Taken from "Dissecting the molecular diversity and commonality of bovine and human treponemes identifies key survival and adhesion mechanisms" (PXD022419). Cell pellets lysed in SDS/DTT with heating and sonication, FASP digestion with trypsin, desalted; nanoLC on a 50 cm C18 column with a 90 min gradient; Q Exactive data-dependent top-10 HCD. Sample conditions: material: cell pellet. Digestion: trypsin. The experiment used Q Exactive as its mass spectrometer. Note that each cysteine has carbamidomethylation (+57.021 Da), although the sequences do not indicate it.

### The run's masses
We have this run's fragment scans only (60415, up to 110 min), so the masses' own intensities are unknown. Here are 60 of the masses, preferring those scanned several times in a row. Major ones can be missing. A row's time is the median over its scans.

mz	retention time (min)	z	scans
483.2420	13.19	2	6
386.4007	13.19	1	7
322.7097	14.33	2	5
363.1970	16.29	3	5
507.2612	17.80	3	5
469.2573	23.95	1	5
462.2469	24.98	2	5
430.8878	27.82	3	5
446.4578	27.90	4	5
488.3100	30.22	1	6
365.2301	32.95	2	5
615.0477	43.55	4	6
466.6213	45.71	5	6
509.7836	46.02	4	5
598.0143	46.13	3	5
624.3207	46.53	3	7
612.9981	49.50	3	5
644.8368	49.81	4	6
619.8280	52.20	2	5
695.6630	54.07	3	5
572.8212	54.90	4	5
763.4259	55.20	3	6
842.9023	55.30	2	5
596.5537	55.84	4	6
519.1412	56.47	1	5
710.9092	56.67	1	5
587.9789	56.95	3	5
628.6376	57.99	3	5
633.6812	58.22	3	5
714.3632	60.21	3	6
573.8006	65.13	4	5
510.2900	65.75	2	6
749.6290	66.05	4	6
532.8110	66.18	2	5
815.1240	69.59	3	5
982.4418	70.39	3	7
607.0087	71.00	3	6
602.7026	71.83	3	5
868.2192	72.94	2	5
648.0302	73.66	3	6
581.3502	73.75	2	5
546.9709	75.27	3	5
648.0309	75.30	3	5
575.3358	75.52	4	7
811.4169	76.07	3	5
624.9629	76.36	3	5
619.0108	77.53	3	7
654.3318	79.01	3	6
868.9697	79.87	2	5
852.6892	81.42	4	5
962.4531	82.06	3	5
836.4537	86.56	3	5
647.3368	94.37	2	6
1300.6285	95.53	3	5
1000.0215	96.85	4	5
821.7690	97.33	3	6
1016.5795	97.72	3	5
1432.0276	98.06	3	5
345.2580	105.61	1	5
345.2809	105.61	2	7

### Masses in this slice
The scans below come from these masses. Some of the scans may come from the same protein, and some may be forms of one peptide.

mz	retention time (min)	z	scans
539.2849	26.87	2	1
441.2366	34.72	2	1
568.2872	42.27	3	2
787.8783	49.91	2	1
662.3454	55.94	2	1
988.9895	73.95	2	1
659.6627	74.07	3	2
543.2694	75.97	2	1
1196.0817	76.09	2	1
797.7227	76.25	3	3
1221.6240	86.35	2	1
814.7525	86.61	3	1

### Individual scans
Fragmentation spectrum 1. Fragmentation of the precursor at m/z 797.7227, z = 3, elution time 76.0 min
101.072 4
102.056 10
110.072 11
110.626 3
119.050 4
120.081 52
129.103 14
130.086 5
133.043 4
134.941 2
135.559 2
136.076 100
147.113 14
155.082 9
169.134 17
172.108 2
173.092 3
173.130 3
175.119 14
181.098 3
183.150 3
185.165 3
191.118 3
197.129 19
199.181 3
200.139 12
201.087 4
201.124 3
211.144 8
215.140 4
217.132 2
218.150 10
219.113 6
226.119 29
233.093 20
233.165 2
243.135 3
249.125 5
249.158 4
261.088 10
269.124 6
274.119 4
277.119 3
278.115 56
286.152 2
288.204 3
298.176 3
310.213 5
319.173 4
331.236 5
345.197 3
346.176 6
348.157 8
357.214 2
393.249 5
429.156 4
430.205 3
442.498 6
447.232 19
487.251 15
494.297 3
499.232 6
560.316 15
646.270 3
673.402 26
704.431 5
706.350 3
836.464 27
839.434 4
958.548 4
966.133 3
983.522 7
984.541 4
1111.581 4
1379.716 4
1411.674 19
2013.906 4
Best candidate: GSVIFAEFEPGNCFYLIQSGR, strong
From: Crp/Fnr family transcriptional regulator (FUT82_12825, A0A0B7H1V2, Treponema phagedenis)
Peak labels:
101.072 → Imm-Q
102.056 → Imm-E
120.081 → Imm-F
133.043 → Imm-C(cam)
136.076 → Imm-Y
155.082 → int. PG
173.092 → int. AE-CO
175.119 → y1
191.118 → int. FA-CO
201.087 → int. AE
219.113 → int. FA
226.119 → b3-H2O
249.125 → int. EF-CO
269.124 → int. PGN
277.119 → int. EF
319.173 → y3
348.157 → int. FAE
357.214 → b4
429.156 → int. PGNC
430.205 → y4-NH3
447.232 → y4
560.316 → y5
673.402 → y6
706.350 → y12^2
836.464 → y7
1411.674 → y12
Looks chimeric with: YNIEPVITITHFEMPLYLAK, 3+, precursor 798.10. Ions: y1 147.113, y2 218.150, b2 278.115, y3 331.236, y4 494.297, y6 704.431, y9 1111.581

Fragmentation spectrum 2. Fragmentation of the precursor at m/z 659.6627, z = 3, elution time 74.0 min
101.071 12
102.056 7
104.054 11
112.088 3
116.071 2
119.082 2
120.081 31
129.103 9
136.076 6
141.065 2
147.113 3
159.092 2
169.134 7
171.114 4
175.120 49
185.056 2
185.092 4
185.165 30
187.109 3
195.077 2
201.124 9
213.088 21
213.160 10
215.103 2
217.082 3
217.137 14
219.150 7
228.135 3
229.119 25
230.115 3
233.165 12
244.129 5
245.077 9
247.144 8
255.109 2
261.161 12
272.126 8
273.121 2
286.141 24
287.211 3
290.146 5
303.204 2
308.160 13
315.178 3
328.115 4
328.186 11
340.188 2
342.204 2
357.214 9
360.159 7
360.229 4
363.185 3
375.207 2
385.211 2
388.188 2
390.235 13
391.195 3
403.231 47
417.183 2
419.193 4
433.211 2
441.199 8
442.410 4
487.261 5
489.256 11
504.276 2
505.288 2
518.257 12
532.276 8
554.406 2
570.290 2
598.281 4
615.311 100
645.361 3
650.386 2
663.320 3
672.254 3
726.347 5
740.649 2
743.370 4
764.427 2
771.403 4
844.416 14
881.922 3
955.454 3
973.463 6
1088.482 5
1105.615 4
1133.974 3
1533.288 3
Best candidate: IGDVFLMLDETQPDIDR, very strong
From: Crp/Fnr family transcriptional regulator (FUT82_12825, A0A0B7H1V2, Treponema phagedenis)
Peak labels:
101.071 → Imm-Q
102.056 → Imm-E
104.054 → Imm-M
112.088 → Imm-R-NH3
120.081 → Imm-F
171.114 → b2
175.120 → y1
185.092 → int. PD-CO
187.109 → int. DV-CO
201.124 → int. LD-CO
213.088 → int. PD
215.103 → int. DV
217.082 → int. DE-CO
219.150 → int. VF-CO
229.119 → int. LD
230.115 → int. TQ
233.165 → int. FL-CO
245.077 → int. DE
247.144 → int. VF
261.161 → int. FL
272.126 → int. GDV
273.121 → y2-NH3
286.141 → b3
290.146 → y2
308.160 → y5^2
357.214 → a4
360.159 → int. MLD
360.229 → int. VFL
363.185 → y6-H2O^2
385.211 → b4
403.231 → y3
419.193 → int. GDVF
441.199 → int. PDID
505.288 → int. FLML
518.257 → y4
532.276 → b5
598.281 → y5-NH3
615.311 → y5
645.361 → b6
726.347 → y6-NH3
743.370 → y6
844.416 → y7
955.454 → y8-H2O
973.463 → y8
1088.482 → y9

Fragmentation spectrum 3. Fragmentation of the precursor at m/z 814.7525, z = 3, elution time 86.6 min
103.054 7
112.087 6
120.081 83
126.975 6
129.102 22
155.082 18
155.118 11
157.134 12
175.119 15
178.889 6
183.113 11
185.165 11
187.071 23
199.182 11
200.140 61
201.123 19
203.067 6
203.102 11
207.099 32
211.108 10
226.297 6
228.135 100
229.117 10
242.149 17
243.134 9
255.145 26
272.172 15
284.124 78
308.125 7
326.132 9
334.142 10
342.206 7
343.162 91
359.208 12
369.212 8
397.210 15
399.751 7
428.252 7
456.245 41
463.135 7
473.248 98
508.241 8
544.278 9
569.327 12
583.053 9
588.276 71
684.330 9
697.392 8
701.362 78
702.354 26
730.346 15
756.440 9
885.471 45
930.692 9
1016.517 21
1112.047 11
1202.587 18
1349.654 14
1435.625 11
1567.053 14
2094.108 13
Best candidate: NLDILQPGEIFGEMAILDNSPR, very strong
From: Crp/Fnr family transcriptional regulator (FUT82_12825, A0A0B7H1V2, Treponema phagedenis)
Peak labels:
112.087 → Imm-R-NH3
120.081 → Imm-F
155.082 → int. PG
175.119 → y1
187.071 → int. GE
200.140 → a2
201.123 → int. LD-CO
211.108 → b2-NH3
228.135 → b2
229.117 → int. LD
242.149 → int. LQ
243.134 → int. EI
255.145 → y2-NH3
272.172 → y2
284.124 → int. PGE
326.132 → b3-NH3
334.142 → int. FGE
342.206 → int. LDI
343.162 → b3
359.208 → y3
397.210 → int. PGEI
428.252 → a4
456.245 → b4
473.248 → y4
544.278 → int. PGEIF
569.327 → b5
588.276 → y5
684.330 → y6-NH3
697.392 → b6
701.362 → y6
885.471 → y8
1016.517 → y9
1202.587 → y11
1349.654 → y12

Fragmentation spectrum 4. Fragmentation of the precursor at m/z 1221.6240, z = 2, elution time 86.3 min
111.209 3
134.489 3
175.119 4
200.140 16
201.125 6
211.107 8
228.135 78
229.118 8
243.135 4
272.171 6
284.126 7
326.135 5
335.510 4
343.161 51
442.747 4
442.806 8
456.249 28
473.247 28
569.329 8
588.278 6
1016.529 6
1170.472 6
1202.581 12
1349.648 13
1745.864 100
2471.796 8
Same neutral mass as scan 3, in a different charge state and at about the same time. Shared peaks include scan 3's b5, y1, y2, y4, y5, y9, y11 and y12.
Best candidate: NLDILQPGEIFGEMAILDNSPR, very strong
From: Crp/Fnr family transcriptional regulator (FUT82_12825, A0A0B7H1V2, Treponema phagedenis)
Peak labels:
175.119 → y1
200.140 → a2
201.125 → int. LD-CO
211.107 → b2-NH3
228.135 → b2
229.118 → int. LD
243.135 → int. EI
272.171 → y2
284.126 → int. PGE
326.135 → b3-NH3
343.161 → b3
456.249 → b4
473.247 → y4
569.329 → b5
588.278 → y5
1016.529 → y9
1202.581 → y11
1349.648 → y12
1745.864 → y16

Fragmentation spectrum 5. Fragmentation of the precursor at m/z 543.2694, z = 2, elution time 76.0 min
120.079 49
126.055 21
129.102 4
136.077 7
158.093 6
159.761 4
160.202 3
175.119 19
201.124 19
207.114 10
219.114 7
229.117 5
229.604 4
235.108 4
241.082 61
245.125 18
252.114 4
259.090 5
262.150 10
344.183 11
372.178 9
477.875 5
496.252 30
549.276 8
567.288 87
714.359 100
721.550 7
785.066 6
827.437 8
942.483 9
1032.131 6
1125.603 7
Best candidate: [Acetyl]-TDLFASFSR, very strong
From: Crp/Fnr family transcriptional regulator (FUT82_12825, A0A0B7H1V2, Treponema phagedenis)
Peak labels:
120.079 → Imm-F
158.093 → y1-NH3
175.119 → y1
201.124 → int. DL-CO
207.114 → int. SF-CO
219.114 → int. FA
229.117 → int. DL
235.108 → int. SF
241.082 → b2-H2O
245.125 → y2-NH3
259.090 → b2
262.150 → y2
344.183 → a3
372.178 → b3
496.252 → y4
549.276 → y5-H2O
567.288 → y5
714.359 → y6
827.437 → y7
942.483 → y8

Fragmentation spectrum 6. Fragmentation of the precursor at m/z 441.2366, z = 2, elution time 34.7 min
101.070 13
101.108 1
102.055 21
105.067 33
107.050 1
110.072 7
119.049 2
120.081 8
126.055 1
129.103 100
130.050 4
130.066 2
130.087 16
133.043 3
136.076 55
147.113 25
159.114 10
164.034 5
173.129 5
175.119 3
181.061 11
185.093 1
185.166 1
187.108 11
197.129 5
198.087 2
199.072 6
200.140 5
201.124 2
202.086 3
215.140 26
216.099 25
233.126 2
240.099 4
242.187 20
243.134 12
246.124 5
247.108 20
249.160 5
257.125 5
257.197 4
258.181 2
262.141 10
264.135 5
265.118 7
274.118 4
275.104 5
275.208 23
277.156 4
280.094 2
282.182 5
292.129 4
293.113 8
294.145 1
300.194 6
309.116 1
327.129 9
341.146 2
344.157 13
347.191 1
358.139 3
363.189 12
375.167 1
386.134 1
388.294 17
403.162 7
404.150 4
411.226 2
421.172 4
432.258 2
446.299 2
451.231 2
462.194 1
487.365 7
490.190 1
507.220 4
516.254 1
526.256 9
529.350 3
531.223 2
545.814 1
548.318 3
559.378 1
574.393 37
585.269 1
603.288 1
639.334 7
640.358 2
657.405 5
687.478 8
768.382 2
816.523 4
Best candidate: LELYTDK, very strong
From: Crp/Fnr family transcriptional regulator (FUT82_12825, A0A0B7H1V2, Treponema phagedenis)
Peak labels:
101.108 → Imm-K
102.055 → Imm-E
129.103 → y1-H2O
130.087 → y1-NH3
136.076 → Imm-Y
147.113 → y1
215.140 → a2
243.134 → b2
262.141 → y2
363.189 → y3
526.256 → y4
639.334 → y5
768.382 → y6
Looks chimeric with: SQQYEISVLKK, 3+, precursor 441.58. Ions: b2 216.099, y2 275.208, b3 344.157, y3 388.294, y4 487.365, b4 507.220, y5 574.393, y6 687.478, y7 816.523

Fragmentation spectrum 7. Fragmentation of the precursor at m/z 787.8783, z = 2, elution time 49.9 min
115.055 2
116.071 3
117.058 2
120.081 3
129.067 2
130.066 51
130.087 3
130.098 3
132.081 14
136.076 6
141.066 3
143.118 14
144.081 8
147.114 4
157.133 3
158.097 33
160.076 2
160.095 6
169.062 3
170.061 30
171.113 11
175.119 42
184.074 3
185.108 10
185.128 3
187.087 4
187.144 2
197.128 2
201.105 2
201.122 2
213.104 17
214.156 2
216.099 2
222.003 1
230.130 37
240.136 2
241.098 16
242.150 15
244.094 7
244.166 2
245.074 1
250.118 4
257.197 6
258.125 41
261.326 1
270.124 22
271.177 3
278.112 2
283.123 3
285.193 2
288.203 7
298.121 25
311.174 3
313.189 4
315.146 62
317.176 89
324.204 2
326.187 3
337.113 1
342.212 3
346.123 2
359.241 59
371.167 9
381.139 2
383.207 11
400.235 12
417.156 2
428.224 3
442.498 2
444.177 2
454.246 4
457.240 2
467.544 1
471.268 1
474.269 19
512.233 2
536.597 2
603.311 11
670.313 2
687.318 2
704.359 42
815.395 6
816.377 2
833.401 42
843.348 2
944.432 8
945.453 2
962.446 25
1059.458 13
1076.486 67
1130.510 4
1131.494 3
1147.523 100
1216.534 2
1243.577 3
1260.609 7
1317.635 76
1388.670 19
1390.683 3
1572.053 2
Best candidate: WAGLANEETEDALR, very strong
From: Crp/Fnr family transcriptional regulator (FUT82_12825, A0A0B7H1V2, Treponema phagedenis)
Peak labels:
129.067 → int. AG
143.118 → int. GL-CO
157.133 → int. LA-CO
171.113 → int. GL
175.119 → y1
185.128 → int. LA
216.099 → int. NE-CO
230.130 → a2
242.150 → int. AGL
244.094 → int. NE
258.125 → b2
271.177 → y2-NH3
288.203 → y2
313.189 → int. AGLA
315.146 → b3
342.212 → y3-NH3
346.123 → int. TED
359.241 → y3
444.177 → int. ANEE
457.240 → y4-NH3
474.269 → y4
603.311 → y5
704.359 → y6
815.395 → y7-H2O
816.377 → y7-NH3
833.401 → y7
944.432 → y8-H2O
962.446 → y8
1059.458 → y9-NH3
1076.486 → y9
1147.523 → y10
1243.577 → y11-NH3
1260.609 → y11
1317.635 → y12
1388.670 → y13

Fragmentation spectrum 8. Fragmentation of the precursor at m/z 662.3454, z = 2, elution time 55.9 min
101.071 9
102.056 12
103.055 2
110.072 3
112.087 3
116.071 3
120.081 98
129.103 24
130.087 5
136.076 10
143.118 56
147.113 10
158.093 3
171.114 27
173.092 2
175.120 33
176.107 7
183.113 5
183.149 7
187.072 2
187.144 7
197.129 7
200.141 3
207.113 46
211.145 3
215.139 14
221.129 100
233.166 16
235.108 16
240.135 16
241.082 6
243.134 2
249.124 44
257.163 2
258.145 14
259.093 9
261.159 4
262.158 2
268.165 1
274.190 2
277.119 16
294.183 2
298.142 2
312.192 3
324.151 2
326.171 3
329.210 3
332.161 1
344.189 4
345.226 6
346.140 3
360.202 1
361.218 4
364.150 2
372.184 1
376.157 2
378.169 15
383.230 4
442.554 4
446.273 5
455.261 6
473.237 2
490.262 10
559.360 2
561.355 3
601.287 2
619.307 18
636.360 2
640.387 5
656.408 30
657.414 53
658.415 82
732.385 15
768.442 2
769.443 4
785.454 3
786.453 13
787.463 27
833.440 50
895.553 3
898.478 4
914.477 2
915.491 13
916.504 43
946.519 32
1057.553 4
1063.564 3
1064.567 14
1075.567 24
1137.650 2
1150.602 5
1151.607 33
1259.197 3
Best candidate: TFEITIEEVSR, very strong
From: Crp/Fnr family transcriptional regulator (FUT82_12825, A0A0B7H1V2, Treponema phagedenis)
Peak labels:
102.056 → Imm-E
112.087 → Imm-R-NH3
120.081 → Imm-F
158.093 → y1-NH3
175.120 → y1
221.129 → a2
249.124 → b2
344.189 → y3-NH3
361.218 → y3
378.169 → b3
473.237 → b4-H2O
490.262 → y4
619.307 → y5
732.385 → y6
833.440 → y7
946.519 → y8
1057.553 → y9-H2O
1075.567 → y9

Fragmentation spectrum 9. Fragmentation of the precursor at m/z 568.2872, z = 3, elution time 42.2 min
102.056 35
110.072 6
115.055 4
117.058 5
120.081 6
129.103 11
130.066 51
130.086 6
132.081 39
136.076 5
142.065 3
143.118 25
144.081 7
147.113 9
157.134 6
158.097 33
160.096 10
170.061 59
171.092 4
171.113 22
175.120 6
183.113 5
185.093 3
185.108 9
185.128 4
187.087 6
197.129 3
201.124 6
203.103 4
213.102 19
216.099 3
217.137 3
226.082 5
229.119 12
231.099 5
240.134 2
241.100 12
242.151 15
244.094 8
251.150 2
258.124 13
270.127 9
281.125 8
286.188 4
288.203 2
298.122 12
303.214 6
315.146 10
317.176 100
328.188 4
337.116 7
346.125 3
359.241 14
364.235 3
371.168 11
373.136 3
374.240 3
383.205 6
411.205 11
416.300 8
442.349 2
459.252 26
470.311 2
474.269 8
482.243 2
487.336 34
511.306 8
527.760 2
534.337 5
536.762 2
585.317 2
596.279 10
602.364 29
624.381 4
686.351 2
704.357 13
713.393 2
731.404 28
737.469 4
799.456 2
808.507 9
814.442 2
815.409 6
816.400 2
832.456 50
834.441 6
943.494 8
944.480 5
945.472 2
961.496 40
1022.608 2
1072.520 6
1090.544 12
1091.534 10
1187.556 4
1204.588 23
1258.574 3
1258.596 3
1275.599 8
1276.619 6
Compared with scan 7, the neutral mass is about 128.10 Da heavier. The peaks in common include scan 7's b2 and b3. Moved by the same mass: that scan's y1 to 303.214 (y2 here), y2 to 416.300 (y3 here), y3 to 487.336 (y4 here), y4 to 602.364 (y5 here), y5 to 731.404 (y6 here).
Best candidate: WAGLANEETEDALRK, very strong
From: Crp/Fnr family transcriptional regulator (FUT82_12825, A0A0B7H1V2, Treponema phagedenis)
Peak labels:
102.056 → Imm-E
129.103 → y1-H2O
130.086 → y1-NH3
147.113 → y1
242.151 → int. AGL
258.124 → b2
286.188 → y2-NH3
303.214 → y2
315.146 → b3
346.125 → int. TED
373.136 → int. NEE
416.300 → y3
470.311 → y4-NH3
487.336 → y4
536.762 → y9-H2O^2
596.279 → b6-NH3
602.364 → y5
713.393 → y6-H2O
731.404 → y6
814.442 → y7-H2O
832.456 → y7
943.494 → y8-H2O
944.480 → y8-NH3
961.496 → y8
1072.520 → y9-H2O
1090.544 → y9
1187.556 → y10-NH3
1204.588 → y10
1258.596 → y11-NH3
Looks chimeric with: LDVAIIHVQK, 2+, precursor 568.35. Ions: b2 229.119, b3 328.188, y3 374.240, y5 624.381, y6 737.469, y7 808.507, y9 1022.608

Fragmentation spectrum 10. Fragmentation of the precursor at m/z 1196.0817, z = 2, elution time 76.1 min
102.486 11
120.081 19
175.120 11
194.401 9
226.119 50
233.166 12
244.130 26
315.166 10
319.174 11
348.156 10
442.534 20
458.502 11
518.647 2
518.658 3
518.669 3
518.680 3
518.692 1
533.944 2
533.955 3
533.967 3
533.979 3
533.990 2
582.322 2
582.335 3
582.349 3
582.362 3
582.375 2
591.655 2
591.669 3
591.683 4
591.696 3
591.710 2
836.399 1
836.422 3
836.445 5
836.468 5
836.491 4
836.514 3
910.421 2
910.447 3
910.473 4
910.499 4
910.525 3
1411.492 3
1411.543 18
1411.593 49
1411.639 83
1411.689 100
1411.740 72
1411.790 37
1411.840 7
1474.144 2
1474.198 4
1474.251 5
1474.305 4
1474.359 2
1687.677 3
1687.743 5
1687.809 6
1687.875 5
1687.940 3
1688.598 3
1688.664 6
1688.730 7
Same neutral mass as scan 1, at another charge and at about the same time. Shared peaks include scan 1's y1, y3, y7 and y12.
Best candidate: GSVIFAEFEPGNCFYLIQSGR, strong
From: Crp/Fnr family transcriptional regulator (FUT82_12825, A0A0B7H1V2, Treponema phagedenis)
Peak labels:
120.081 → Imm-F
175.120 → y1
226.119 → b3-H2O
244.130 → b3
319.174 → y3
348.156 → int. FAE
836.468 → y7
1411.689 → y12
1687.809 → y14

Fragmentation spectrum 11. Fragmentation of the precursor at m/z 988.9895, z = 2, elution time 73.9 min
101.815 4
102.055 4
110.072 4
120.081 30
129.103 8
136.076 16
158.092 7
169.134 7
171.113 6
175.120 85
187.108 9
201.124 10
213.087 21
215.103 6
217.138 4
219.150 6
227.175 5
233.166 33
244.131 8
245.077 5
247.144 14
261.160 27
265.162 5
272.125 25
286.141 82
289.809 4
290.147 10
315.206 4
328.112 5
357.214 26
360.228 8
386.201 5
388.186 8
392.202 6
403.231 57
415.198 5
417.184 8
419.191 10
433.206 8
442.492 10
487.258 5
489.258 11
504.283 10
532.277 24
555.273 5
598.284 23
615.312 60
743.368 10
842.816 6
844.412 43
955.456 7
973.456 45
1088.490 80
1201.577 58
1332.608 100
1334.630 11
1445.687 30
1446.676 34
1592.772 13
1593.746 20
The same neutral mass as scan 2, in a different charge state and at about the same time. The peaks in common include scan 2's y1, y2, y3, y5, y6, y7, y8 and y9.
Best candidate: IGDVFLMLDETQPDIDR, very strong
From: Crp/Fnr family transcriptional regulator (FUT82_12825, A0A0B7H1V2, Treponema phagedenis)
Peak labels:
102.055 → Imm-E
120.081 → Imm-F
158.092 → y1-NH3
171.113 → b2
175.120 → y1
187.108 → int. DV-CO
213.087 → int. PD
215.103 → int. DV
219.150 → int. VF-CO
233.166 → int. FL-CO
245.077 → int. DE
247.144 → int. VF
261.160 → int. FL
272.125 → int. GDV
286.141 → b3
290.147 → y2
360.228 → int. VFL
386.201 → y3-NH3
392.202 → int. FLM
403.231 → y3
419.191 → int. GDVF
504.283 → a5
532.277 → b5
598.284 → y5-NH3
615.312 → y5
743.368 → y6
844.412 → y7
955.456 → y8-H2O
973.456 → y8
1088.490 → y9
1201.577 → y10
1332.608 → y11
1445.687 → y12
1592.772 → y13

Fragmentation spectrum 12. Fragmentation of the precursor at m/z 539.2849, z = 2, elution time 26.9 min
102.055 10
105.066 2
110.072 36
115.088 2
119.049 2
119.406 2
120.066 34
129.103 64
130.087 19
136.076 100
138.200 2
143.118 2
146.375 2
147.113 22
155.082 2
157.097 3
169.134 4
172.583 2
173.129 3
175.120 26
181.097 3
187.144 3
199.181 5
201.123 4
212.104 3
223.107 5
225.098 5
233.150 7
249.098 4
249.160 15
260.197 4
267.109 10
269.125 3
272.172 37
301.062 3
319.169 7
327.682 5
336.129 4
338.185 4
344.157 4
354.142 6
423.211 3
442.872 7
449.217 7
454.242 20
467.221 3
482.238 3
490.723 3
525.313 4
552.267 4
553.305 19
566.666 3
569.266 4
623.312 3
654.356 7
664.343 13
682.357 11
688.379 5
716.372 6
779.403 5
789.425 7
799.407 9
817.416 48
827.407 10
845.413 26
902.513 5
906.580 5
Best candidate: SKEHSLYIT, moderate
From: Crp/Fnr family transcriptional regulator (FUT82_12825, A0A0B7H1V2, Treponema phagedenis), if the peptide is right
Peak labels:
102.055 → y1-H2O
110.072 → Imm-H
120.066 → y1
136.076 → Imm-Y
233.150 → y2
336.129 → int. EHS-H2O
338.185 → int. HSL
354.142 → int. EHS
423.211 → b7^2
454.242 → a4
482.238 → b4
569.266 → b5
654.356 → a6
664.343 → b6-H2O
682.357 → b6
827.407 → b7-H2O
845.413 → b7

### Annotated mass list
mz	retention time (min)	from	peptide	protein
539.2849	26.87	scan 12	SKEHSLYIT (uncertain)	Crp/Fnr family transcriptional regulator (A0A0B7H1V2), if the peptide is right
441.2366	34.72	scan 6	LELYTDK	Crp/Fnr family transcriptional regulator (A0A0B7H1V2)
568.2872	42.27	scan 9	WAGLANEETEDALRK	Crp/Fnr family transcriptional regulator (A0A0B7H1V2)
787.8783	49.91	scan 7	WAGLANEETEDALR	Crp/Fnr family transcriptional regulator (A0A0B7H1V2)
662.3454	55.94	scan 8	TFEITIEEVSR	Crp/Fnr family transcriptional regulator (A0A0B7H1V2)
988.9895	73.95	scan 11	IGDVFLMLDETQPDIDR	Crp/Fnr family transcriptional regulator (A0A0B7H1V2)
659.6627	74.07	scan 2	IGDVFLMLDETQPDIDR	Crp/Fnr family transcriptional regulator (A0A0B7H1V2)
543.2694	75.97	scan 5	[Acetyl]-TDLFASFSR	Crp/Fnr family transcriptional regulator (A0A0B7H1V2)
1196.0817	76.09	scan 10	GSVIFAEFEPGNCFYLIQSGR	Crp/Fnr family transcriptional regulator (A0A0B7H1V2)
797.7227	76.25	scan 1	GSVIFAEFEPGNCFYLIQSGR	Crp/Fnr family transcriptional regulator (A0A0B7H1V2)
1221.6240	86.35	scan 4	NLDILQPGEIFGEMAILDNSPR	Crp/Fnr family transcriptional regulator (A0A0B7H1V2)
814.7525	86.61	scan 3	NLDILQPGEIFGEMAILDNSPR	Crp/Fnr family transcriptional regulator (A0A0B7H1V2)

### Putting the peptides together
- Scans 1, 2, 3, 4, 5, 6, 7, 8, 9, 10 and 11: 8 peptides of Crp/Fnr family transcriptional regulator (FUT82_12825, A0A0B7H1V2, Treponema phagedenis). These scans cover residues 2-10, 18-38, 51-72, 133-149, 155-180 and 187-193 of its 219 residues. Scan 12 may belong here too.